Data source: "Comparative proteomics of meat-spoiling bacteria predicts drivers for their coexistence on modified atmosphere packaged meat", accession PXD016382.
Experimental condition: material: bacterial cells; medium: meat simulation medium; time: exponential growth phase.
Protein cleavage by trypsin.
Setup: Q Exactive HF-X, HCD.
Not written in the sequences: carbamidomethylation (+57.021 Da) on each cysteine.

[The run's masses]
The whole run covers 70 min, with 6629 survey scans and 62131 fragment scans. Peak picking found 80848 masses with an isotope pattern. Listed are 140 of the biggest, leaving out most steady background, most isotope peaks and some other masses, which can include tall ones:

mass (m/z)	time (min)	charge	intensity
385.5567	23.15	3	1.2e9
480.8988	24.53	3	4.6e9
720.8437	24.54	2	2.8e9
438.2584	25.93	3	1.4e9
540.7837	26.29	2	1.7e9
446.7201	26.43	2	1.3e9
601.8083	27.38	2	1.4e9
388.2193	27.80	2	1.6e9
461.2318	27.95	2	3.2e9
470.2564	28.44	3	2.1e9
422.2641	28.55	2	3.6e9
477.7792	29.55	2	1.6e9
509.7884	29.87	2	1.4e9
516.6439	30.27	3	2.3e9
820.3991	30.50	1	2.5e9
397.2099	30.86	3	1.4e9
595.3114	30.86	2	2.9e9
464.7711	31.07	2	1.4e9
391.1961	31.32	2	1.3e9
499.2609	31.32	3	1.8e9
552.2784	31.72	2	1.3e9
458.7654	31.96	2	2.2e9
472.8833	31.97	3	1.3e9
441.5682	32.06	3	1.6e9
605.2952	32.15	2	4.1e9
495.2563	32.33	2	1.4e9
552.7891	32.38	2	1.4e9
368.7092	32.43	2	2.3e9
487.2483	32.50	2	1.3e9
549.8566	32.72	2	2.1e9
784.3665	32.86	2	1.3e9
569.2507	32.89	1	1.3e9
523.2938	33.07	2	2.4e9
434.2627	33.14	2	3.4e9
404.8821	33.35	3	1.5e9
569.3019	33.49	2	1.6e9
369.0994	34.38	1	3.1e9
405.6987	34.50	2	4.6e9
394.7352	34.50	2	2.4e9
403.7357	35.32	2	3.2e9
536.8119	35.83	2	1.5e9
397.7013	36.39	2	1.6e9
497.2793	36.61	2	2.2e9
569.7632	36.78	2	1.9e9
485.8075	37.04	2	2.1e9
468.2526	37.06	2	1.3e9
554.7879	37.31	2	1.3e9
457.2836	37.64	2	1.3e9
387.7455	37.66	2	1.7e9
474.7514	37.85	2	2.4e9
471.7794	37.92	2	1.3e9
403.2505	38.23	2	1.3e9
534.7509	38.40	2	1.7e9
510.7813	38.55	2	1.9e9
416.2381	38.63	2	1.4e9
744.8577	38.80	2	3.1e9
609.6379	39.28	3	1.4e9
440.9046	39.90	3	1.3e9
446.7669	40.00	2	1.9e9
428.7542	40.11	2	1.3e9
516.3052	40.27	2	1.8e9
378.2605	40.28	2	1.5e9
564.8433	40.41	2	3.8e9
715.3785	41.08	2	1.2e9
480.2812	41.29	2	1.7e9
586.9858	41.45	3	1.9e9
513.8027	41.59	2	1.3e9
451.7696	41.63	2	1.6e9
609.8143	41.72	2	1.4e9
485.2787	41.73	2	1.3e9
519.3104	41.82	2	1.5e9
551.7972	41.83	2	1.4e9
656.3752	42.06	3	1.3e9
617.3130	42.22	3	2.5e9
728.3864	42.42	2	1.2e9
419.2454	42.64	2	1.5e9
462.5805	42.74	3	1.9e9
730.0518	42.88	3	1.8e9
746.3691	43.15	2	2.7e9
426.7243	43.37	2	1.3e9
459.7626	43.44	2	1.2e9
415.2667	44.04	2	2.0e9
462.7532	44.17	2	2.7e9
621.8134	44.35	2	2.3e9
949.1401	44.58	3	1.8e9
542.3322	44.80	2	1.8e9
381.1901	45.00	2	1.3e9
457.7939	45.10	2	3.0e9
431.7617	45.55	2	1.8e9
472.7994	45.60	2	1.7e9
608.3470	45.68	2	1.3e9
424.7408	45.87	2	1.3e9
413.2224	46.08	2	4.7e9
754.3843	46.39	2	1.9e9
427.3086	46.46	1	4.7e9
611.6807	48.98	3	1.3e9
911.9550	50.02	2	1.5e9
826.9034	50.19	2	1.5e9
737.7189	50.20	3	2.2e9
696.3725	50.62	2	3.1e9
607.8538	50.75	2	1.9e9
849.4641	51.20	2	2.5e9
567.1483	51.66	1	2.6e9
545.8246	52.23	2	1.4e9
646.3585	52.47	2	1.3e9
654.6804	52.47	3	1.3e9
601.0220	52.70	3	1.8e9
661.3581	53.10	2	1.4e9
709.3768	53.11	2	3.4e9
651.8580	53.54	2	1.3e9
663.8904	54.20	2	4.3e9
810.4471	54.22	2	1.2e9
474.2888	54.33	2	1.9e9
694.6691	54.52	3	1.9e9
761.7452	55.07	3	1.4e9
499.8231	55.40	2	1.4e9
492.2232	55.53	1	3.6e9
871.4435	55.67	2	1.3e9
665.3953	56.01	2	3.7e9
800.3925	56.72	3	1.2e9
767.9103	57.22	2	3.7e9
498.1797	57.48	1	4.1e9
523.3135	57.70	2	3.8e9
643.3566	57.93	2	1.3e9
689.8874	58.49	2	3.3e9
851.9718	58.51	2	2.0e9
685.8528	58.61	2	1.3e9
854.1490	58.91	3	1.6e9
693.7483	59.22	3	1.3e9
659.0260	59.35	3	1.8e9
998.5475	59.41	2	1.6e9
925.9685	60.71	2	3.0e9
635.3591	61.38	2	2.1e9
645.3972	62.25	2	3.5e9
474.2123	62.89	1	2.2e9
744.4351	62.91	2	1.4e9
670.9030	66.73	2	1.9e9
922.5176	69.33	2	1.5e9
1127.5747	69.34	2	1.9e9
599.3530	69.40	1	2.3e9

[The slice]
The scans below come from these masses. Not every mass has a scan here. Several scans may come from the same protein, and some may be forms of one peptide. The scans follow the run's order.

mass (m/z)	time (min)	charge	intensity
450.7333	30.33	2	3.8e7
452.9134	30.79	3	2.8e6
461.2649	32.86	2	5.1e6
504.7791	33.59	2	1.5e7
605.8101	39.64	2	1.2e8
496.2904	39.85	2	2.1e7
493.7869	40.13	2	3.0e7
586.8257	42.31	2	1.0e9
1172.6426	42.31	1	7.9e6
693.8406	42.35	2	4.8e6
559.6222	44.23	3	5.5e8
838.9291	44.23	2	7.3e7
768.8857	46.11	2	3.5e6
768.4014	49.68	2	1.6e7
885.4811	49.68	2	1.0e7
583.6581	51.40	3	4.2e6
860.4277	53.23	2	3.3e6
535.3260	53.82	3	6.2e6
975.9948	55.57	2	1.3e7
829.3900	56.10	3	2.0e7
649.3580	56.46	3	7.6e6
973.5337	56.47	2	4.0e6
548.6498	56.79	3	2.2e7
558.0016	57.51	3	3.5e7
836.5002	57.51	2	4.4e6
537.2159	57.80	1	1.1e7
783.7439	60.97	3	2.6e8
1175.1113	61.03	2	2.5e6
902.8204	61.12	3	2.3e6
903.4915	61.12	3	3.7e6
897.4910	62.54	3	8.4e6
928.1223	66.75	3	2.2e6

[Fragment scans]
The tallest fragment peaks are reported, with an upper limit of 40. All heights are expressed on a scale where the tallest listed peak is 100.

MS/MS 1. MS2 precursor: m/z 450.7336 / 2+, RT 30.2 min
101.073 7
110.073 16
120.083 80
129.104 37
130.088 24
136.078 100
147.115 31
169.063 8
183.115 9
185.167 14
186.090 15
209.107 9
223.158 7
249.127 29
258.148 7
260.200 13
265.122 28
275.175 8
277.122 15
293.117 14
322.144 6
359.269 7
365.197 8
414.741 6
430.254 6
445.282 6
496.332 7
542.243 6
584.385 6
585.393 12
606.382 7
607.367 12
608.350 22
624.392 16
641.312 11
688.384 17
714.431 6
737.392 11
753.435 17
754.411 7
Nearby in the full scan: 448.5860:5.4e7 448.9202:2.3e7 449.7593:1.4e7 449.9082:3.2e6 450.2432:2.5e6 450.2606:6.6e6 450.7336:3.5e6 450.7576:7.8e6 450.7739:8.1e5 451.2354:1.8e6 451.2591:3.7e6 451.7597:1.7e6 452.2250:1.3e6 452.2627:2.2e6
Fragment annotation: y1 +K at 147.115; y2 +Q at 275.175; y5 +GYI at 608.350; y6 +E at 737.392; b2 +YE at 293.117; y1-H2O at 129.104; y1-NH3 at 130.088; y2-NH3 at 258.148; a2 at 265.122; a3 at 322.144; imm(Q) at 101.073; imm(Y) at 136.078
Suggested sequence: YEGYIQK [0.98]
Protein: tRNA uridine 5-carboxymethylaminomethyl modification enzyme MnmG (mnmG, A0AAW9JS94)

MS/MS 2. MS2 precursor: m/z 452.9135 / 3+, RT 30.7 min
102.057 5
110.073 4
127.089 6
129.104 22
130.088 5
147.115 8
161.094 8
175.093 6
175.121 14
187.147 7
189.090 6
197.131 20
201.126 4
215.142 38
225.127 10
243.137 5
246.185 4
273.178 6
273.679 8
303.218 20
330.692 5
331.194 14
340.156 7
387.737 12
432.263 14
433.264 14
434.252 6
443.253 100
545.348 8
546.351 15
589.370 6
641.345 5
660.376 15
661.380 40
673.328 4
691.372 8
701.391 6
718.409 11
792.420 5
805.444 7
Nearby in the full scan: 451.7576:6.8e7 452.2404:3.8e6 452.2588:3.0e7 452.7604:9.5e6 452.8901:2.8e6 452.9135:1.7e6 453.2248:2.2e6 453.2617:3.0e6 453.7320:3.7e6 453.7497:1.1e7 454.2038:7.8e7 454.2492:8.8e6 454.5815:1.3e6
Fragment annotation: y1 +R at 175.121; b2-NH3 at 225.127; imm(H) at 110.073
Suggested sequence: QLLTHM(+15.99)SGIQGR [0.55]
Protein: Serine hydrolase (RAK27_01975, A0AAW9JZ55), if the peptide is right

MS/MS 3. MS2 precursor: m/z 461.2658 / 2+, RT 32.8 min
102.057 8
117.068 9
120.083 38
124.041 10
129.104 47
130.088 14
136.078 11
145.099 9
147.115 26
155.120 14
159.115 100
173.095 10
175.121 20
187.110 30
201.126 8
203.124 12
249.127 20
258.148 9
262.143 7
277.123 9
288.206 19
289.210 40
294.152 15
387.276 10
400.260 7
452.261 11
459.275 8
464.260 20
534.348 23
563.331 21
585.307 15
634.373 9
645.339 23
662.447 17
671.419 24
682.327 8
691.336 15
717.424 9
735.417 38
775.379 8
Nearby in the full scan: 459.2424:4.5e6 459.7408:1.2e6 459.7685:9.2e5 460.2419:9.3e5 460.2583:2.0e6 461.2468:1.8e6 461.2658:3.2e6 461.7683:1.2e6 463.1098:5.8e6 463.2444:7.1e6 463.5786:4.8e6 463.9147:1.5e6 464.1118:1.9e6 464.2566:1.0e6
Fragment annotation: y1 +K at 147.115; y2 +M(+15.99) at 294.152; y4 +GI at 464.260; y5 +V at 563.331; y6 +A at 634.373; y7 +T at 735.417; b2 +SV at 187.110; y1-H2O at 129.104; y1-NH3 at 130.088; y2-NH3 at 277.123; y4-CH4SO at 400.260; y7-CH4SO at 671.419; a2 at 159.115; parent-H2O++ at 452.261
Suggested sequence: SVTAVGIM(+15.99)K [0.99]
Protein: Serine hydrolase (RAK27_01975, A0AAW9JZ55)

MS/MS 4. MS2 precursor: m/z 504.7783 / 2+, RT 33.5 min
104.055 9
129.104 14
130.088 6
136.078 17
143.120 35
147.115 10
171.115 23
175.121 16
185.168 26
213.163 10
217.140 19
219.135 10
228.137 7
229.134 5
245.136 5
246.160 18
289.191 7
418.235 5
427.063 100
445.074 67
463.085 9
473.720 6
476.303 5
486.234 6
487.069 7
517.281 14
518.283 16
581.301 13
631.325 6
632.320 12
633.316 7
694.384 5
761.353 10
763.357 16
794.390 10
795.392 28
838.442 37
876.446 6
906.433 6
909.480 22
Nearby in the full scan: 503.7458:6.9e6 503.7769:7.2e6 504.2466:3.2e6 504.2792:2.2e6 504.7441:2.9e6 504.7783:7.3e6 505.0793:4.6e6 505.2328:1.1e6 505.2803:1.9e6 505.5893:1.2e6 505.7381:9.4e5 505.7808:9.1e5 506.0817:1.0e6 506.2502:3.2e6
Fragment annotation: y1 +K at 147.115; y3 +AA at 289.191; y4 +E at 418.235; y5 +Y at 581.301; y6 +I at 694.384; y8 +GS at 838.442; y9 +A at 909.480; b2 +VA at 171.115; b3 +G at 228.137; y1-H2O at 129.104; y1-NH3 at 130.088; a2 at 143.120; imm(Y) at 136.078
Suggested sequence: VAGSIYEAAK [0.99]
Protein: Serine hydrolase (RAK27_01975, A0AAW9JZ55)

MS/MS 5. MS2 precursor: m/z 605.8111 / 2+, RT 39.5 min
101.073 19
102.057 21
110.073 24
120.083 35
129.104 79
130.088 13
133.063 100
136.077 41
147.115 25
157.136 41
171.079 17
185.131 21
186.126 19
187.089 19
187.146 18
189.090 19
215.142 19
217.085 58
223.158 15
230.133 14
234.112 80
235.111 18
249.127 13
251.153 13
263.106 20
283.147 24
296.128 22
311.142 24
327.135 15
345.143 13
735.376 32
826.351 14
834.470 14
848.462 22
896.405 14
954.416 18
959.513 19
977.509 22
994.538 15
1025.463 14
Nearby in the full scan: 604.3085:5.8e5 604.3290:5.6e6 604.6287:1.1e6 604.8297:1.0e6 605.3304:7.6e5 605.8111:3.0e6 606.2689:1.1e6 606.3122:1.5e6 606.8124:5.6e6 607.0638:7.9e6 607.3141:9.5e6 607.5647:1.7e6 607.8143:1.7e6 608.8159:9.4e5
Fragment annotation: y1 +N at 133.063; y2 +T at 234.112; y9 at 994.538; b2 +TD at 217.085; b7 at 735.376; b8 +I at 848.462; b9 +E at 977.509; y3-H2O at 345.143; a2 at 189.090; imm(E) at 102.057; imm(Y) at 136.077
Suggested sequence: TDGKYGLIETN [0.99]
Protein: Ribosome hibernation promoting factor (raiA, A0AAW9K517)

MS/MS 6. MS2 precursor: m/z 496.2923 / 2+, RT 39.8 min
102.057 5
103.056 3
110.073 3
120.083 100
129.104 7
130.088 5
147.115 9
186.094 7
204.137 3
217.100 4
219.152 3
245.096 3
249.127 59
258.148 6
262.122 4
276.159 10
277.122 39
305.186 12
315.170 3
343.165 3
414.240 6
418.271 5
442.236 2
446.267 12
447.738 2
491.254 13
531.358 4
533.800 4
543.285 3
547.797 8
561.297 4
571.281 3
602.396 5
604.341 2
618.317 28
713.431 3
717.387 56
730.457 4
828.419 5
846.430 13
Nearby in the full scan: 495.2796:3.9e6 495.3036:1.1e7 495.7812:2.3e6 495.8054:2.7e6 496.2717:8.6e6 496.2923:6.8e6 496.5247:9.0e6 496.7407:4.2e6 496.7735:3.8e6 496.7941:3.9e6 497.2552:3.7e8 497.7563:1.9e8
Fragment annotation: y1 +K at 147.115; y2 +G at 204.137; y3 +T at 305.186; y4 +I at 418.271; y5 +L at 531.358; y6 +A at 602.396; y7 +Q at 730.457; b2 +FN at 262.122; y1-H2O at 129.104; y1-NH3 at 130.088; y7-NH3 at 713.431; y8-NH3++ at 414.240; b2-NH3 at 245.096; imm(F) at 120.083
Suggested sequence: FNQALITGK [0.90]
Protein: Serine hydrolase (RAK27_01975, A0AAW9JZ55)
Further peaks fit a co-eluting peptide: FEVGDGIEK, 2+, precursor 497.25. Ions: y2 at 276.159; b2 at 277.122; y4 at 446.267; y5 at 561.297; y6 at 618.317; y7 at 717.387; y8 at 846.430

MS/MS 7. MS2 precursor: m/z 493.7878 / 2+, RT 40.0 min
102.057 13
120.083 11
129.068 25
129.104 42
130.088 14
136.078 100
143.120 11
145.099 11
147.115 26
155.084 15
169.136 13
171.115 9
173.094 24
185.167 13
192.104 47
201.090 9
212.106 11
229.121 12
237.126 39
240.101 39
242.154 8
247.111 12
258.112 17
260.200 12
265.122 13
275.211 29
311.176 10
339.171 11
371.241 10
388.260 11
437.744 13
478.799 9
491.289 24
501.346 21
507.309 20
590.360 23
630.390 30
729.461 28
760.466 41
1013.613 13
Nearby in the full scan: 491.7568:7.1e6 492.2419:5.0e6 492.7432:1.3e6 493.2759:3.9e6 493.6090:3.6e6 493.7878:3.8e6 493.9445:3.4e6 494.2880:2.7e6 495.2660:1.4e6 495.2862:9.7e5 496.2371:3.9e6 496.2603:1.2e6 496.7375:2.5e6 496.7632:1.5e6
Fragment annotation: y1 +K at 147.115; y2 +I at 260.200; y3 +Q at 388.260; y4 +I at 501.346; y5 +E at 630.390; y6 +V at 729.461; b2 +EQ at 258.112; y1-H2O at 129.104; y1-NH3 at 130.088; b2-H2O at 240.101; b3-H2O at 339.171; a1 at 102.057
Suggested sequence: EQVEIQIK [0.99]
Protein: tRNA uridine 5-carboxymethylaminomethyl modification enzyme MnmG (mnmG, A0AAW9JS94)
Further peaks fit a co-eluting peptide: YTAEGPVGLVTDKK, 3+, precursor 493.27. Ions: b2 at 265.122; y2 at 275.211; y4 at 491.289; y5 at 590.360; y7 at 760.466; y10 at 1013.613

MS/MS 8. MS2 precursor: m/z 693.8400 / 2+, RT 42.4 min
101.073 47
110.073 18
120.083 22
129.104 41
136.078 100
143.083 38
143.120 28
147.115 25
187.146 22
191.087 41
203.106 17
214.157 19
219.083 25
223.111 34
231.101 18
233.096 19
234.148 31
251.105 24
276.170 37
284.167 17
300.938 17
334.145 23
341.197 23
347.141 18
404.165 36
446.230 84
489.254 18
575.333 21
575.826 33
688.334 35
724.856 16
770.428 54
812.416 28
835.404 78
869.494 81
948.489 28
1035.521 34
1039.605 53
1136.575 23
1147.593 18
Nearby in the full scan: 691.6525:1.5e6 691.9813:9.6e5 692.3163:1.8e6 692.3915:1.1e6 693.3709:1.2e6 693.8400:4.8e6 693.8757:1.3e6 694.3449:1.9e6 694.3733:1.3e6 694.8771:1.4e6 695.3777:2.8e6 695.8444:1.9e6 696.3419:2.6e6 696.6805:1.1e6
Fragment annotation: y1 +K at 147.115; y2 +S at 234.148; y4 +PD at 446.230; y6 +NQ at 688.334; y7 +F at 835.404; y8 +L at 948.489; y9 +S at 1035.521; y10 +T at 1136.575; b2 +YS at 251.105; y1-H2O at 129.104; b2-H2O at 233.096; b3-H2O at 334.145; a2 at 223.111; imm(Q) at 101.073; imm(F) at 120.083; imm(Y) at 136.078
Suggested sequence: YSTSLFNQPDSK [0.99]
Protein: Serine hydrolase (RAK27_01975, A0AAW9JZ55)
Further peaks fit a co-eluting peptide: SMQGIVSQTIGHK, 2+, precursor 693.37. Ions: b2 at 219.083; y3 at 341.197; b3 at 347.141; b4 at 404.165; y7 at 770.428; y8 at 869.494; y10 at 1039.605

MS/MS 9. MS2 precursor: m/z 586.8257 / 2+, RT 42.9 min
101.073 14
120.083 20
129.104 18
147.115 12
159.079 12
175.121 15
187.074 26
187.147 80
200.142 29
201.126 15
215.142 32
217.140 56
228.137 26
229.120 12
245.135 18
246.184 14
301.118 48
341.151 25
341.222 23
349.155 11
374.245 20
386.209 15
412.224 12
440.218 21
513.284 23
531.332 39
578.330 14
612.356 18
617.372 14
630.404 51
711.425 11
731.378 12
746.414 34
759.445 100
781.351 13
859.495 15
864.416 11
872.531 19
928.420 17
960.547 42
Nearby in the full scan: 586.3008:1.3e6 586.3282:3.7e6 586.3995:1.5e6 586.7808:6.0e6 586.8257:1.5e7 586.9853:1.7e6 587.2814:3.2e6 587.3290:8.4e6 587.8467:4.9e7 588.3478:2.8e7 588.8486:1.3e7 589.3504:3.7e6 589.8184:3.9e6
Fragment annotation: y1 +R at 175.121; y5 at 531.332; y6 +V at 630.404; y7 +E at 759.445; y8 +I at 872.531; b2 +GE at 187.074; b3 +N at 301.118; a2 at 159.079
Suggested sequence: GENIEVTAAIR [0.99]
Protein: Ribosome hibernation promoting factor (raiA, A0AAW9K517)

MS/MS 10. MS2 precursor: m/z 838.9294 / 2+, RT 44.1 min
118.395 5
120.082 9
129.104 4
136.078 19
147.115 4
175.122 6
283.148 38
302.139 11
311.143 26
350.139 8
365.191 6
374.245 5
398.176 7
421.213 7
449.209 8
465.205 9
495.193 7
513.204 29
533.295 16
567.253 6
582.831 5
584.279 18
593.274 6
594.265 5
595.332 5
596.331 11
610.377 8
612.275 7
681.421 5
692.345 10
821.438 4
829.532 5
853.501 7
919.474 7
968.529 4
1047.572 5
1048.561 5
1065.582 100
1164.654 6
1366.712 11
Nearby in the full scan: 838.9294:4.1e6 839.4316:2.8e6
Fragment annotation: y1 +K at 147.115; y3 +NL at 374.245; y5 +HV at 610.377; y8 +ATA at 853.501; y9 +D at 968.529; y10 +P at 1065.582; y10++ at 533.295; y11 +V at 1164.654; y11++ at 582.831; y13 +SD at 1366.712; b2 +YF at 311.143; b3 +S at 398.176; b4 +D at 513.204; b5 +V at 612.275; y1-H2O at 129.104; y10-H2O at 1047.572; y10-NH3 at 1048.561; b4-H2O at 495.193; b5-H2O at 594.265; a2 at 283.148; a5 at 584.279; int(SDV) at 302.139; int(FSD) at 350.139; int(FSDV) at 449.209; int(PDATAH) at 593.274; imm(F) at 120.082; imm(Y) at 136.078
Suggested sequence: YFSDVPDATAHVNLK [0.99]
Protein: Ribosome hibernation promoting factor (raiA, A0AAW9K517)

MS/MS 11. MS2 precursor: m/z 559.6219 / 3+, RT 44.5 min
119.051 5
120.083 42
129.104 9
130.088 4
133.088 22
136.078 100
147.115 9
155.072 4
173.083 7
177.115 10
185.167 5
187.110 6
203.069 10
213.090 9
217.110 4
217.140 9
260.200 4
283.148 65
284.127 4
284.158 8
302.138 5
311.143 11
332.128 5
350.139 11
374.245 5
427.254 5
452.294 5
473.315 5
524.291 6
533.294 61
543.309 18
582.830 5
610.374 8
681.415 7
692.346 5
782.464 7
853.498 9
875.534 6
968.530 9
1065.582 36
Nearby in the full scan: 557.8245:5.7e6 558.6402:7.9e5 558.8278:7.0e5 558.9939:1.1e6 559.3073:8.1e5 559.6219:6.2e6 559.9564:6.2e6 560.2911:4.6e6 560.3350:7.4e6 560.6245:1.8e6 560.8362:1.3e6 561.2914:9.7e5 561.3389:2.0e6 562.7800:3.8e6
Same neutral mass as scan 10, in a different charge state and at about the same time. Recurring here: scan 10's y1, y3, y5, y8, y9, y10, y10++ and y11++.
Fragment annotation: y1 +K at 147.115; y2 +L at 260.200; y3 +N at 374.245; y4 +V at 473.315; y5 +H at 610.374; y6 +A at 681.415; y7 +T at 782.464; y8 +A at 853.498; y8++ at 427.254; y9 +D at 968.530; y10 +P at 1065.582; y10++ at 533.294; y11++ +V at 582.830; b2 +YF at 311.143; y1-H2O at 129.104; y1-NH3 at 130.088; y10-H2O++ at 524.291; a2 at 283.148; int(SD) at 203.069; int(PD) at 213.090; int(PDA) at 284.127; int(SDV) at 302.138; int(FSD-H2O) at 332.128; int(FSD) at 350.139; imm(F) at 120.083; imm(Y) at 136.078
Suggested sequence: YFSDVPDATAHVNLK [0.99]
Protein: Ribosome hibernation promoting factor (raiA, A0AAW9K517)

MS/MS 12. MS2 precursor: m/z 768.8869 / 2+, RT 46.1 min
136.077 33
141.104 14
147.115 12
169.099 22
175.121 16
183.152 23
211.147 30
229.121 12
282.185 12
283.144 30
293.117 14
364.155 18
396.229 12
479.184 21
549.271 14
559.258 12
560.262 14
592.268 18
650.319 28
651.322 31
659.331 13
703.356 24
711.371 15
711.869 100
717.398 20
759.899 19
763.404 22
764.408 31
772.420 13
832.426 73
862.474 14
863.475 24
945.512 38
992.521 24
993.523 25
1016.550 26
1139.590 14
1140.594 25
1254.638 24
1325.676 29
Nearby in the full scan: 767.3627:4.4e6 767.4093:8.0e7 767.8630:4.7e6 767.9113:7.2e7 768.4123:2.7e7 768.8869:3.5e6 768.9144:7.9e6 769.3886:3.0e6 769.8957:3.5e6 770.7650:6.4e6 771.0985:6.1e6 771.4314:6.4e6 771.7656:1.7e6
Fragment annotation: y1 +R at 175.121; y7 at 717.398; y8 +N(+0.98) at 832.426; y9 +I at 945.512; y10 +A at 1016.550; b2 +ID at 229.121; b5 +YEA at 592.268; int(YEA) at 364.155; int(DYEA) at 479.184; imm(Y) at 136.077
Suggested sequence: IDYEAIN(+0.98)GLATEAR [0.90]
Protein: tRNA uridine 5-carboxymethylaminomethyl modification enzyme MnmG (mnmG, A0AAW9JS94)

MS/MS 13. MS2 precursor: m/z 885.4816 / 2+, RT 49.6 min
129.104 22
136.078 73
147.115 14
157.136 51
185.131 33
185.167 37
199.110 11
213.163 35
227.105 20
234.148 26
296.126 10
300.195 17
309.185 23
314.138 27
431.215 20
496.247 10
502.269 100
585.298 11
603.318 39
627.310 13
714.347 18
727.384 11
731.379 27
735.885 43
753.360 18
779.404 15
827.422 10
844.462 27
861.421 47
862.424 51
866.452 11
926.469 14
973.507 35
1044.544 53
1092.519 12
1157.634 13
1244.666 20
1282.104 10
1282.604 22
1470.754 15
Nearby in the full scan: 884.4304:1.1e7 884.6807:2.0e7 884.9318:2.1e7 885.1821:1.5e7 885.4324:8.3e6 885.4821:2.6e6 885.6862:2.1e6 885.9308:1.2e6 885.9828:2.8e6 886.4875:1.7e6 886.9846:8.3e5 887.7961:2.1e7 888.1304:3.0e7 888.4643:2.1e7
Fragment annotation: y1 +K at 147.115; y2 +S at 234.148; y5 +PGN at 502.269; y6 +T at 603.318; y7 +Q at 731.379; y8 +I at 844.462; y9 +E at 973.507; y10 +A at 1044.544; y11 +L at 1157.634; y12 +S at 1244.666; y14 +PE at 1470.754; y14++ at 735.885; y15++ +S at 779.404; b2 +LV at 213.163; b3 +S at 300.195; y1-H2O at 129.104; y7-NH3 at 714.347; a2 at 185.167; int(LA-CO) at 157.136; int(LA) at 185.131; int(TP) at 199.110; int(PE) at 227.105; int(SPE-H2O) at 296.126; int(SPE) at 314.138; int(PESLAE) at 627.310
Suggested sequence: LVSPESLAEIQTPGNSK [0.99]
Protein: Serine hydrolase (RAK27_01975, A0AAW9JZ55)

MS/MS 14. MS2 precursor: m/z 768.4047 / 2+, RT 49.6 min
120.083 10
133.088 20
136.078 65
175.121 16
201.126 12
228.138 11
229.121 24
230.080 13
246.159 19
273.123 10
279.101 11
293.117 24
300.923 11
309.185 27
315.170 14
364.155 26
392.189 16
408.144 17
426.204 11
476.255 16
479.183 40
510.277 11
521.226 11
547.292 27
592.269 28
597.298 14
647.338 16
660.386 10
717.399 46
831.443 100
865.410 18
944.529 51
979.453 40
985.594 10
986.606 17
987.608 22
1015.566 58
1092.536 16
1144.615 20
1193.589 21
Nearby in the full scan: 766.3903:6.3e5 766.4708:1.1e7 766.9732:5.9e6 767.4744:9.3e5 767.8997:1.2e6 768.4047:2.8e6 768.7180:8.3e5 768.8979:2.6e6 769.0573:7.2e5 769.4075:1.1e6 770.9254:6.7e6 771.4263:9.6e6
Relative to scan 12, the neutral mass is about 0.96 Da lighter. The peaks in common include scan 12's b2, b5, y1 and y7. Moved by the same mass: that scan's y8 to 831.443, y9 to 944.529, y10 to 1015.566.
Fragment annotation: y1 +R at 175.121; y2 +A at 246.159; y4 +TE at 476.255; y5 +A at 547.292; y7 +GL at 717.399; y8 +N at 831.443; y9 +I at 944.529; y10 +A at 1015.566; y11 +E at 1144.615; b2 +ID at 229.121; b3 +Y at 392.189; b4 +E at 521.226; b5 +A at 592.269; a2 at 201.126; int(IN) at 228.138; int(DY) at 279.101; int(YE) at 293.117; int(YEA) at 364.155; int(DYE) at 408.144; int(DYEA) at 479.183; imm(Y) at 136.078
Suggested sequence: IDYEAINGLATEAR [0.90]
Protein: tRNA uridine 5-carboxymethylaminomethyl modification enzyme MnmG (mnmG, A0AAW9JS94)

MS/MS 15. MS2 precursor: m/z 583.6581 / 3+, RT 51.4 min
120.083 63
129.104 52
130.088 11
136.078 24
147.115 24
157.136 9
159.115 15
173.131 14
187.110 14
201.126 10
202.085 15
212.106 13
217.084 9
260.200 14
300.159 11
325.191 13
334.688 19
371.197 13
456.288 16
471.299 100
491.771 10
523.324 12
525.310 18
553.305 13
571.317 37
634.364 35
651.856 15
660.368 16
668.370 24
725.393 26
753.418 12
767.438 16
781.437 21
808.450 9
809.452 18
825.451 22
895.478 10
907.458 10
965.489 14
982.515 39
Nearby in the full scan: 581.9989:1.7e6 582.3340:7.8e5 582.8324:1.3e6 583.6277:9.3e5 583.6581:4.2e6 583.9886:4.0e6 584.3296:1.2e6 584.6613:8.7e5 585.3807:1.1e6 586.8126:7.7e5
Fragment annotation: y1 +K at 147.115; y2 +L at 260.200; y4 +PN at 471.299; y5 +Y at 634.364; y6 +F at 781.437; y7 +N at 895.478; y8 +S at 982.515; b4 at 456.288; b5 +D at 571.317; b6 +P at 668.370; b6++ at 334.688; b7 +V at 767.438; y1-H2O at 129.104; y1-NH3 at 130.088; y8-NH3 at 965.489; b5-H2O at 553.305; int(VS-CO) at 159.115; int(VS) at 187.110; int(SN) at 202.085; int(PN) at 212.106; int(PNL) at 325.191; imm(F) at 120.083; imm(Y) at 136.078
Suggested sequence: LKVDDPVSNFYPNLK [0.90]
Protein: Serine hydrolase (RAK27_01975, A0AAW9JZ55)

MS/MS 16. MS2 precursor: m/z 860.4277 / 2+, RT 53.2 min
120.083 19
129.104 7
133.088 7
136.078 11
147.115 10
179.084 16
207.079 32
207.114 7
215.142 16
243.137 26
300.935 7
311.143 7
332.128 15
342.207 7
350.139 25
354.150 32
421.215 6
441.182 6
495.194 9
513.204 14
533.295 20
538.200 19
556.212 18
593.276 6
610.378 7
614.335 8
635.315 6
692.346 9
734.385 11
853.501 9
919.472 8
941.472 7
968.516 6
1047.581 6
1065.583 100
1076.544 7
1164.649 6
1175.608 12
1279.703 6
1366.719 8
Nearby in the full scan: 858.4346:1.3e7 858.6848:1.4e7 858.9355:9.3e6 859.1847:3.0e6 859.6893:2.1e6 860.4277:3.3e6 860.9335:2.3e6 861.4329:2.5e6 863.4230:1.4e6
Relative to scan 10, this peptide measures about 43.00 Da heavier. The peaks in common include that scan's y1, y5, y8, y10, y10++, y11 and y13. Shifted by that mass: scan 10's b2 to 354.150, b3 to 441.182, b4 to 556.212.
Fragment annotation: y1 +K at 147.115; y5 at 610.378; y8 +ATA at 853.501; y10 +PD at 1065.583; y10++ at 533.295; y11 +V at 1164.649; y13 +SD at 1366.719; b1 +(+43.01)-Y at 207.079; b2 +F at 354.150; b3 +S at 441.182; b4 +D at 556.212; y1-H2O at 129.104; y10-H2O at 1047.581; b4-H2O at 538.200; a1 at 179.084; int(FSD-H2O) at 332.128; int(FSD) at 350.139; int(PDATAH) at 593.276; imm(F) at 120.083; imm(Y) at 136.078
Suggested sequence: (+43.01)-YFSDVPDATAHVNLK [0.85]
Protein: Ribosome hibernation promoting factor (raiA, A0AAW9K517)

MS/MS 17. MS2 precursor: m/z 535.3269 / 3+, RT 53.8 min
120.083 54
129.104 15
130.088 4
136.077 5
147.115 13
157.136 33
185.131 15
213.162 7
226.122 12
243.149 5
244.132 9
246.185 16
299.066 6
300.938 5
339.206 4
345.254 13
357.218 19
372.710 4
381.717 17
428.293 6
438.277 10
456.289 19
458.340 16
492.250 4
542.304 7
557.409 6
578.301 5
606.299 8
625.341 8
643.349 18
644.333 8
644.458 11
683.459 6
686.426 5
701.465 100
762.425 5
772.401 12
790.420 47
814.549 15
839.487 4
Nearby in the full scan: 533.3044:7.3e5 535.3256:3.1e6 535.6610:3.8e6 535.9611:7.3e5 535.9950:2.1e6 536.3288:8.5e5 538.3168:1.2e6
Fragment annotation: y1 +K at 147.115; y2 +V at 246.185; y3 +V at 345.254; y4 +L at 458.340; y5 +V at 557.409; y7 +GS at 701.465; y8 +I at 814.549; b2 +AL at 185.131; b5 +NKD at 542.304; b6 +T at 643.349; b7 +F at 790.420; y1-H2O at 129.104; y1-NH3 at 130.088; y7-H2O at 683.459; b6-H2O at 625.341; a2 at 157.136; a7 at 762.425; int(VL) at 213.162; int(NK) at 243.149; int(KD) at 244.132; int(IGSV) at 357.218; int(KDTF) at 492.250; imm(F) at 120.083
Suggested sequence: ALNKDTFIGSVLVVK [0.99]
Protein: Serine hydrolase (RAK27_01975, A0AAW9JZ55)

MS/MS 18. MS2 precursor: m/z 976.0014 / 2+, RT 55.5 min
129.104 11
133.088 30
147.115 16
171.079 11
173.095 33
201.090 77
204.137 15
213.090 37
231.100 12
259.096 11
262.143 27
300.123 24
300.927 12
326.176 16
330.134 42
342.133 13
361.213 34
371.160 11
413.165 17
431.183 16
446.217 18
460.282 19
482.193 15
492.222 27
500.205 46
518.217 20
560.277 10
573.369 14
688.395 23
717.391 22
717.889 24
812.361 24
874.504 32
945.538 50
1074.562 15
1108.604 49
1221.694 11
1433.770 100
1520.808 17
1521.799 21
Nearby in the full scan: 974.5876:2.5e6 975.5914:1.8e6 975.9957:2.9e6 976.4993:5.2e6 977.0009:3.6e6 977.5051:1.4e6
Fragment annotation: y1 +K at 147.115; y2 +D at 262.143; y3 +V at 361.213; y4 +V at 460.282; y5 +L at 573.369; y6 +D at 688.395; y8 +SV at 874.504; y9 +A at 945.538; y10 +Y at 1108.604; y11 +L at 1221.694; y13 +PD at 1433.770; y13++ at 717.391; y14 +S at 1520.808; b2 +AE at 201.090; b3 +E at 330.134; b4 +T at 431.183; b5 +S at 518.217; y1-H2O at 129.104; b5-H2O at 500.205; a2 at 173.095; int(PD) at 213.090; int(ET) at 231.100; int(EE) at 259.096; int(SPD) at 300.123; int(PDL) at 326.176; int(PDLYA) at 560.277; y13++ isotope at 717.889; y14 isotope at 1521.799
Suggested sequence: AEETSPDLYASVDLVVDK [0.90]
Protein: Ribosome hibernation promoting factor (raiA, A0AAW9K517)

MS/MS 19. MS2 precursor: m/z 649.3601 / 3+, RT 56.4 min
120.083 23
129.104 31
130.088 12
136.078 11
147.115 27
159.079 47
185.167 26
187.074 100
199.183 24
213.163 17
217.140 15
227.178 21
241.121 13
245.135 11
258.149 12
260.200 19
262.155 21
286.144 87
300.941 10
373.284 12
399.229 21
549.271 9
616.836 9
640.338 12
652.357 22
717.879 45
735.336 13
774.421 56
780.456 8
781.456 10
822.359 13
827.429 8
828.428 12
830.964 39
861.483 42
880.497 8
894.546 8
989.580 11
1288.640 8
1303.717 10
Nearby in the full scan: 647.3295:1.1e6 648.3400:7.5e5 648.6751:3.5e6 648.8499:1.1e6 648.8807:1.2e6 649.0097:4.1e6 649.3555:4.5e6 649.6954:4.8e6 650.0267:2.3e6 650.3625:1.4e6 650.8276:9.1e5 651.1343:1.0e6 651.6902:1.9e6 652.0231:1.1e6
Fragment annotation: y1 +K at 147.115; y2 +L at 260.200; y3 +I at 373.284; y7 at 861.483; y8 +K at 989.580; y10++ +NE at 616.836; y11 +A at 1303.717; y11++ at 652.357; y12++ +M at 717.879; y13++ +I at 774.421; y14++ +I at 830.964; y15++ +V at 880.497; b2 +DA at 187.074; b3 +V at 286.144; b4 +I at 399.229; y1-H2O at 129.104; y1-NH3 at 130.088; a2 at 159.079; a3 at 258.149; int(VI-CO) at 185.167; int(II-CO) at 199.183; int(VI) at 213.163; int(IM-CO) at 217.140; int(II) at 227.178; int(IM) at 245.135; imm(F) at 120.083
Suggested sequence: DAVIIMANEKPEFDILK [0.99]
Protein: Serine hydrolase (RAK27_01975, A0AAW9JZ55)

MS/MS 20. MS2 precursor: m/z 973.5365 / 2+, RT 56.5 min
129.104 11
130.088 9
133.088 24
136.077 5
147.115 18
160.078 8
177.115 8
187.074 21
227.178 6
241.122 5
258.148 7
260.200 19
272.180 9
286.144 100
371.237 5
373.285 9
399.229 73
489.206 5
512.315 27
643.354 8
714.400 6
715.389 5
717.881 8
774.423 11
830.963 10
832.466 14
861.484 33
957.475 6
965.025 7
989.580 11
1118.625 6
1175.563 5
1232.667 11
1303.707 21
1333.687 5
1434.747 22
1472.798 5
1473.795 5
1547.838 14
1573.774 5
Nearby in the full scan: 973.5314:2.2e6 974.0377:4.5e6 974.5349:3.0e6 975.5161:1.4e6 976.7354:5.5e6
Same neutral mass as scan 19, in a different charge state and at about the same time. Shared peaks include that scan's y2, y3, y7, y8, y11, y12++, y13++ and y14++.
Fragment annotation: y1 +K at 147.115; y2 +L at 260.200; y3 +I at 373.285; y7 at 861.484; y8 +K at 989.580; y9 +E at 1118.625; y10 +N at 1232.667; y11 +A at 1303.707; y12 +M at 1434.747; y12++ at 717.881; y13 +I at 1547.838; y13++ at 774.423; y14++ +I at 830.963; b2 +DA at 187.074; b3 +V at 286.144; b4 +I at 399.229; b5 +I at 512.315; b6 +M at 643.354; b7 +A at 714.400; b9 +NE at 957.475; b14 at 1573.774; y1-H2O at 129.104; y1-NH3 at 130.088; a3 at 258.148; a4 at 371.237; parent-NH3++ at 965.025; int(II) at 227.178; int(PEFD) at 489.206
Suggested sequence: DAVIIMANEKPEFDILK [0.99]
Protein: Serine hydrolase (RAK27_01975, A0AAW9JZ55)

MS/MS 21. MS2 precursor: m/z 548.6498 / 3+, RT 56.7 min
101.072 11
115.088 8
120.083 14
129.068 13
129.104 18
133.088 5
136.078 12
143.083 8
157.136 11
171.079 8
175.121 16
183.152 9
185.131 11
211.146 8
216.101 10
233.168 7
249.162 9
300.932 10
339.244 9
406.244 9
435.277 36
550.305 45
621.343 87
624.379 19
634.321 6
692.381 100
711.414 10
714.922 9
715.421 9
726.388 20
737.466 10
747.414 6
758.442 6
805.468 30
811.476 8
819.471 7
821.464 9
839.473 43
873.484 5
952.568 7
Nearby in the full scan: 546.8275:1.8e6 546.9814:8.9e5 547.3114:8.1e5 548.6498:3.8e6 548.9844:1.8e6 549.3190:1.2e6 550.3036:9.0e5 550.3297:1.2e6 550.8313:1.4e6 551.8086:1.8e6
Fragment annotation: y1 +R at 175.121; y3 +FL at 435.277; y4 +D at 550.305; y5 +A at 621.343; y6 +A at 692.381; y7 +L at 805.468; y13++ at 714.922; y14++ +S at 758.442; b2 +GA at 129.068; b3 +S at 216.101; b8 at 726.388; b9 +I at 839.473; b9-H2O at 821.464; a2 at 101.072; a9 at 811.476; int(AA-CO) at 115.088; int(AA) at 143.083; int(LA-CO) at 157.136; int(PL-CO) at 183.152; int(LA) at 185.131; int(PL) at 211.146; int(PLK) at 339.244; int(PLKDGI) at 624.379; imm(F) at 120.083; y13++ isotope at 715.421
Suggested sequence: GASPLKDGILAADFLR [0.99]
Protein: tRNA uridine 5-carboxymethylaminomethyl modification enzyme MnmG (mnmG, A0AAW9JS94)

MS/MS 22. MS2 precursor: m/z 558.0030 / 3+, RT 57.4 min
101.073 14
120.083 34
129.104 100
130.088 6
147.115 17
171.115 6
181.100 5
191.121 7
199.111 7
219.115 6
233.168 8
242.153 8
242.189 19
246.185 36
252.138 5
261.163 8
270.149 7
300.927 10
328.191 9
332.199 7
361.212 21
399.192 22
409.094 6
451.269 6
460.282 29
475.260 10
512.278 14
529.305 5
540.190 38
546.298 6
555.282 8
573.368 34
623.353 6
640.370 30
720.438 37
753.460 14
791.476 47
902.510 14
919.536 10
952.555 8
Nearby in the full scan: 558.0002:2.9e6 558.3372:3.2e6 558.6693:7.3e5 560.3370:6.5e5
Fragment annotation: y1 +K at 147.115; y2 +V at 246.185; y3 +D at 361.212; y4 +V at 460.282; y5 +L at 573.368; y6 +F at 720.438; y7 +A at 791.476; y8 +Q at 919.536; b2 +LK at 242.189; b6 at 640.370; b7 +L at 753.460; b9 +QA at 952.555; y1-H2O at 129.104; y1-NH3 at 130.088; y8-NH3 at 902.510; y8-H2O++ at 451.269; b6-NH3 at 623.353; int(PT-CO) at 171.115; int(PT-H2O) at 181.100; int(AF-CO) at 191.121; int(PT) at 199.111; int(AF) at 219.115; int(FL-CO) at 233.168; int(LQ) at 242.153; int(PTA-H2O) at 252.138; int(FL) at 261.163; int(PTA) at 270.149; int(LVD) at 328.191; int(AFL) at 332.199; int(PTAE) at 399.192; int(FLVD) at 475.260; int(PTAEL) at 512.278; imm(Q) at 101.073; imm(F) at 120.083
Suggested sequence: LKPTAELQAFLVDVK [0.99]
Protein: tRNA uridine 5-carboxymethylaminomethyl modification enzyme MnmG (mnmG, A0AAW9JS94)

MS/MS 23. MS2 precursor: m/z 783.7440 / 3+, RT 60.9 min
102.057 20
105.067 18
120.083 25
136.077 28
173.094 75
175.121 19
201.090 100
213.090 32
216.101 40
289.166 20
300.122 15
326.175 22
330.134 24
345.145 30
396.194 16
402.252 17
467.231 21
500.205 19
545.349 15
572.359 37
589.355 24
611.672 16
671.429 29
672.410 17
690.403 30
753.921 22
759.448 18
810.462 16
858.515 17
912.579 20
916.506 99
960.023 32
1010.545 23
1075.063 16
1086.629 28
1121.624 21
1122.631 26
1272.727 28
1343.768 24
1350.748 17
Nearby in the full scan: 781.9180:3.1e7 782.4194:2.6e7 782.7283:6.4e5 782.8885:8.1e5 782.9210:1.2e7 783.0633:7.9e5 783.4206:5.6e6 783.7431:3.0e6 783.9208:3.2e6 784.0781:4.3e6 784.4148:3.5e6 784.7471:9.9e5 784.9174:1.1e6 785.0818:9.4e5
Against scan 18, this peptide measures about 398.22 Da heavier. Shared peaks include scan 18's b2 and b3. Moved by the same mass: that scan's y1 to 545.349 (y4 here), y3 to 759.448 (y6 here), y4 to 858.515 (y7 here), y6 to 1086.629 (y9 here), y8 to 1272.727 (y11 here).
Fragment annotation: y1 +R at 175.121; y4 +KLE at 545.349; y6 +VD at 759.448; y7 +V at 858.515; y9 +DL at 1086.629; y11 +SV at 1272.727; y12 +A at 1343.768; y13++ +Y at 753.921; y14++ +L at 810.462; y16++ +PD at 916.506; y17++ +S at 960.023; y18++ +T at 1010.545; y19++ +E at 1075.063; b2 +AE at 201.090; b3 +E at 330.134; b5-H2O at 500.205; a2 at 173.094; int(PD) at 213.090; int(SPD) at 300.122; int(PDL) at 326.175; imm(E) at 102.057; imm(Y) at 136.077
Suggested sequence: AEETSPDLYASVDLVVDKLER [0.99]
Protein: Ribosome hibernation promoting factor (raiA, A0AAW9K517)
Further peaks fit a co-eluting peptide: TEM(+15.99)FEQIVGLLGGR, 2+, precursor 783.41. Ions: y3 at 289.166; y4 at 402.252; y6 at 572.359; y7 at 671.429; y9 at 912.579

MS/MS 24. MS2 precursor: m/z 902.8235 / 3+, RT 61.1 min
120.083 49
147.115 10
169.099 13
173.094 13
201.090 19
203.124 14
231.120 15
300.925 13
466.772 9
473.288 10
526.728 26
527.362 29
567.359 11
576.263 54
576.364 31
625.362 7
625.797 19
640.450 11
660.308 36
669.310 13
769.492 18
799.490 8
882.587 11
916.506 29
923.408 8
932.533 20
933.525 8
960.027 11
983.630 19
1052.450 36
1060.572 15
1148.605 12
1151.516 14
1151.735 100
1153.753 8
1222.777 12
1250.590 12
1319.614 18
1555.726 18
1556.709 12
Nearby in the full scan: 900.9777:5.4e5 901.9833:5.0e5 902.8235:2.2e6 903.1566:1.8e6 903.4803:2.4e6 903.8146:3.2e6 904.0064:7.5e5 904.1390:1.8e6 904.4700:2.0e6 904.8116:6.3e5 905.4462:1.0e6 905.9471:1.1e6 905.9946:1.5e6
Fragment annotation: y1 +K at 147.115; y5 at 527.362; y6 +L at 640.450; y7 +E at 769.492; y8 +I at 882.587; y9 +T at 983.630; y11++ +PA at 576.364; b7 at 923.408; b8 +E at 1052.450; b8++ at 526.728; b9 +V at 1151.516; b9++ at 576.263; b10 +V at 1250.590; b10++ at 625.797; b11++ +S at 669.310; b13 +FA at 1555.726; y11-H2O++ at 567.359; b11-H2O at 1319.614; b11-H2O++ at 660.308; int(AP) at 169.099; int(AT) at 173.094; int(PATIEL) at 625.362; imm(F) at 120.083
Suggested sequence: RPEM(+15.99)TYEEVVSFAPATIELPLAVK [0.90]
Protein: tRNA uridine 5-carboxymethylaminomethyl modification enzyme MnmG (mnmG, A0AAW9JS94)

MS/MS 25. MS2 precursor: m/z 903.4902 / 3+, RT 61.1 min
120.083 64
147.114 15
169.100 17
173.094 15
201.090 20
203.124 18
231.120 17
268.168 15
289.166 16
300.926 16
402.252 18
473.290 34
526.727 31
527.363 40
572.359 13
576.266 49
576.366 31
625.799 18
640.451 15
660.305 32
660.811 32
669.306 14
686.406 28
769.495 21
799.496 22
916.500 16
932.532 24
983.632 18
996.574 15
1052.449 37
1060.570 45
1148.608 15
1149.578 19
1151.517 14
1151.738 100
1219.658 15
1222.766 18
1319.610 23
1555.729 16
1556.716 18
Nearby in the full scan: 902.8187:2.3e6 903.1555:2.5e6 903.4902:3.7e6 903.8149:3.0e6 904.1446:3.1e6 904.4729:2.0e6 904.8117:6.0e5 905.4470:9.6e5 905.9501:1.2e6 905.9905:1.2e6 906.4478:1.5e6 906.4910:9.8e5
Fragment annotation: y1 +K at 147.114; y5 at 527.363; y6 +L at 640.451; y7 +E at 769.495; y9 +TI at 983.632; y11 +PA at 1151.738; y11++ at 576.366; y12 +A at 1222.766; b8 at 1052.449; b8++ at 526.727; b9 +V at 1151.517; b9++ at 576.266; b10++ +V at 625.799; b11++ +S at 669.306; b13 +FA at 1555.729; b11-H2O at 1319.610; b11-H2O++ at 660.305; b11-NH3++ at 660.811; int(AP) at 169.100; int(AT) at 173.094; imm(F) at 120.083
Suggested sequence: RPEM(+15.99)TYEEVVSFAPATIELPLAVK via the M+2 peak [0.90]
Protein: tRNA uridine 5-carboxymethylaminomethyl modification enzyme MnmG (mnmG, A0AAW9JS94)

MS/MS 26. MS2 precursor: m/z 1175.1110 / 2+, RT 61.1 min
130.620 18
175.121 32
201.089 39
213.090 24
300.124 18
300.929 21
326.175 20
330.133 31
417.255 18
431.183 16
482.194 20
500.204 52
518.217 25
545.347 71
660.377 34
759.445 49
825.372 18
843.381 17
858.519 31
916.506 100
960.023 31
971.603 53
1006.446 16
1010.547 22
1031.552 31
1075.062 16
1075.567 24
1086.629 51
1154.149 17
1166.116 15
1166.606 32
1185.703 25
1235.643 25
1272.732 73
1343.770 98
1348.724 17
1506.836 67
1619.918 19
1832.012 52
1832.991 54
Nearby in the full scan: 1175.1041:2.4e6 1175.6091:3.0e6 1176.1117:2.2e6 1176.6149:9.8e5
The same neutral mass as scan 23, at another charge and at about the same time. The peaks in common include that scan's y7, y9, y11, y12, y16++, y17++, y18++ and y19++.
Fragment annotation: y1 +R at 175.121; y3 +LE at 417.255; y4 +K at 545.347; y5 +D at 660.377; y6 +V at 759.445; y7 +V at 858.519; y8 +L at 971.603; y9 +D at 1086.629; y10 +V at 1185.703; y11 +S at 1272.732; y12 +A at 1343.770; y13 +Y at 1506.836; y14 +L at 1619.918; y16 +PD at 1832.012; y16++ at 916.506; y17++ +S at 960.023; y18++ +T at 1010.547; y19++ +E at 1075.062; b2 +AE at 201.089; b3 +E at 330.133; b4 +T at 431.183; b5 +S at 518.217; b8 +PDL at 843.381; b9 +Y at 1006.446; b5-H2O at 500.204; b8-H2O at 825.372; parent-NH3++ at 1166.606; int(PD) at 213.090; int(SPD) at 300.124; int(PDL) at 326.175; y19++ isotope at 1075.567
Suggested sequence: AEETSPDLYASVDLVVDKLER [0.99]
Protein: Ribosome hibernation promoting factor (raiA, A0AAW9K517)

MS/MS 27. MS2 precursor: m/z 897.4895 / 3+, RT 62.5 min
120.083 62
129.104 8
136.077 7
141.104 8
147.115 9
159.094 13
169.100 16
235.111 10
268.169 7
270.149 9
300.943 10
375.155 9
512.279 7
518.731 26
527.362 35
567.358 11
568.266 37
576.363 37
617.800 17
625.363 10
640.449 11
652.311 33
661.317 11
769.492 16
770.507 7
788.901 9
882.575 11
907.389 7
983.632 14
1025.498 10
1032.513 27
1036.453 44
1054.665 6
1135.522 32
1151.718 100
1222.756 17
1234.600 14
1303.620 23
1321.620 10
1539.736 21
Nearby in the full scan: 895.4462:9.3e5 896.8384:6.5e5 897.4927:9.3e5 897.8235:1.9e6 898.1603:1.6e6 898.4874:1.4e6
Compared with scan 24, this peptide measures about 16.00 Da lighter. Recurring here: scan 24's y1, y5, y6, y7, y8, y9 and y11++. Shifted by that mass, divided by the ion's charge: scan 24's b8 to 1036.453, b8++ to 518.731, b9 to 1135.522, b9++ to 568.266, b10 to 1234.600.
Fragment annotation: y1 +K at 147.115; y5 at 527.362; y6 +L at 640.449; y7 +E at 769.492; y8 +I at 882.575; y9 +T at 983.632; y10 +A at 1054.665; y11 +P at 1151.718; y11++ at 576.363; y12 +A at 1222.756; b8 at 1036.453; b8++ at 518.731; b9 +V at 1135.522; b9++ at 568.266; b10 +V at 1234.600; b10++ at 617.800; b11 +S at 1321.620; b11++ at 661.317; b13 +FA at 1539.736; y1-H2O at 129.104; y11-H2O++ at 567.358; b11-H2O at 1303.620; b11-H2O++ at 652.311; int(AP-CO) at 141.104; int(AP) at 169.100; int(SF) at 235.111; int(PAT) at 270.149; int(PATIE) at 512.279; int(PATIEL) at 625.363; imm(F) at 120.083; imm(Y) at 136.077
Suggested sequence: RPEMTYEEVVSFAPATIELPLAVK [0.99]
Protein: tRNA uridine 5-carboxymethylaminomethyl modification enzyme MnmG (mnmG, A0AAW9JS94)

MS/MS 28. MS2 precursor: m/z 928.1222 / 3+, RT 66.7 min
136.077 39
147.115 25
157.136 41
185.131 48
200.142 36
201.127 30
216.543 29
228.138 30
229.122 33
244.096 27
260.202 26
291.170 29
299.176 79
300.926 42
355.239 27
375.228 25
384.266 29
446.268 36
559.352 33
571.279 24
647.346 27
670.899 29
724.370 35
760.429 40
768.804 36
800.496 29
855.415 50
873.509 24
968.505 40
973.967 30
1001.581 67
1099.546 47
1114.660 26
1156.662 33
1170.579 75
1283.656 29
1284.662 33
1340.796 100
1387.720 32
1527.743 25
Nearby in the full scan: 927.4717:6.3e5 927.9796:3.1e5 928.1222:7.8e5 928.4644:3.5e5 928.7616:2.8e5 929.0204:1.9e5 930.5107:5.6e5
Fragment annotation: y1 +K at 147.115; y3 +SG at 291.170; y6 +EQV at 647.346; y7 +I at 760.429; y8 +I at 873.509; y10 +AG at 1001.581; y11 +L at 1114.660; b13-H2O++ at 768.804; int(LLAG) at 355.239; imm(Y) at 136.077
Suggested sequence: DSGQWHYSNDNYSLLAGIIEQVSGK via the M+1 peak [0.80]
Protein: Serine hydrolase (RAK27_01975, A0AAW9JZ55), if the peptide is right

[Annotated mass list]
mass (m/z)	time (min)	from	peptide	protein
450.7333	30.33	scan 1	YEGYIQK	mnmG
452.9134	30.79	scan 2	QLLTHM(+15.99)SGIQGR (uncertain)	Serine hydrolase (A0AAW9JZ55), if the peptide is right
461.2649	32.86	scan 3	SVTAVGIM(+15.99)K	Serine hydrolase (A0AAW9JZ55)
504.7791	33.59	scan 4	VAGSIYEAAK	Serine hydrolase (A0AAW9JZ55)
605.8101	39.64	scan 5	TDGKYGLIETN	raiA
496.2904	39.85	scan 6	FNQALITGK	Serine hydrolase (A0AAW9JZ55)
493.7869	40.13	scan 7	EQVEIQIK	mnmG
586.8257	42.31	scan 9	GENIEVTAAIR	raiA
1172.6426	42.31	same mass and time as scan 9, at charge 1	GENIEVTAAIR	raiA
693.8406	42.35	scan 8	YSTSLFNQPDSK	Serine hydrolase (A0AAW9JZ55)
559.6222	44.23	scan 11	YFSDVPDATAHVNLK	raiA
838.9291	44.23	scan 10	YFSDVPDATAHVNLK	raiA
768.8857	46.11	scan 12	IDYEAIN(+0.98)GLATEAR	mnmG
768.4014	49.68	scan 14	IDYEAINGLATEAR	mnmG
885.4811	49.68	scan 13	LVSPESLAEIQTPGNSK	Serine hydrolase (A0AAW9JZ55)
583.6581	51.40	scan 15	LKVDDPVSNFYPNLK	Serine hydrolase (A0AAW9JZ55)
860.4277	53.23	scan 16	(+43.01)-YFSDVPDATAHVNLK	raiA
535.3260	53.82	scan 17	ALNKDTFIGSVLVVK	Serine hydrolase (A0AAW9JZ55)
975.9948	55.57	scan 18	AEETSPDLYASVDLVVDK	raiA
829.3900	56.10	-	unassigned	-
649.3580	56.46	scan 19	DAVIIMANEKPEFDILK	Serine hydrolase (A0AAW9JZ55)
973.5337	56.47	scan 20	DAVIIMANEKPEFDILK	Serine hydrolase (A0AAW9JZ55)
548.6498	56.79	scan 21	GASPLKDGILAADFLR	mnmG
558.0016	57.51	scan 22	LKPTAELQAFLVDVK	mnmG
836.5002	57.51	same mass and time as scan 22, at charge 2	LKPTAELQAFLVDVK	mnmG
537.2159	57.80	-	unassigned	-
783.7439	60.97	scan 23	AEETSPDLYASVDLVVDKLER	raiA
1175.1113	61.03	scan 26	AEETSPDLYASVDLVVDKLER	raiA
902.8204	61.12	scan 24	RPEM(+15.99)TYEEVVSFAPATIELPLAVK	mnmG
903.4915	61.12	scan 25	RPEM(+15.99)TYEEVVSFAPATIELPLAVK via the M+2 peak	mnmG
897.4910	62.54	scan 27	RPEMTYEEVVSFAPATIELPLAVK	mnmG
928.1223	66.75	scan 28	DSGQWHYSNDNYSLLAGIIEQVSGK via the M+1 peak (uncertain)	Serine hydrolase (A0AAW9JZ55), if the peptide is right

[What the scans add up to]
- Scans 1, 7, 12, 14, 21, 22, 24, 25 and 27: 6 peptides of tRNA uridine 5-carboxymethylaminomethyl modification enzyme MnmG (mnmG, A0AAW9JS94). These scans cover residues 488-557 and 577-590 of its 632 residues.
- Scans 3, 4, 6, 8, 13, 15, 17, 19 and 20: 8 peptides of Serine hydrolase (RAK27_01975, A0AAW9JZ55). These scans cover residues 28-39, 103-117, 152-160, 167-181, 321-346 and 381-407 of its 412 residues. Scans 2 and 28 may belong here too.
- Scans 5, 9, 10, 11, 16, 18, 23 and 26: 5 peptides of Ribosome hibernation promoting factor (raiA, A0AAW9K517). These scans cover residues 8-18, 31-45, 67-87 and 169-179 of its 179 residues.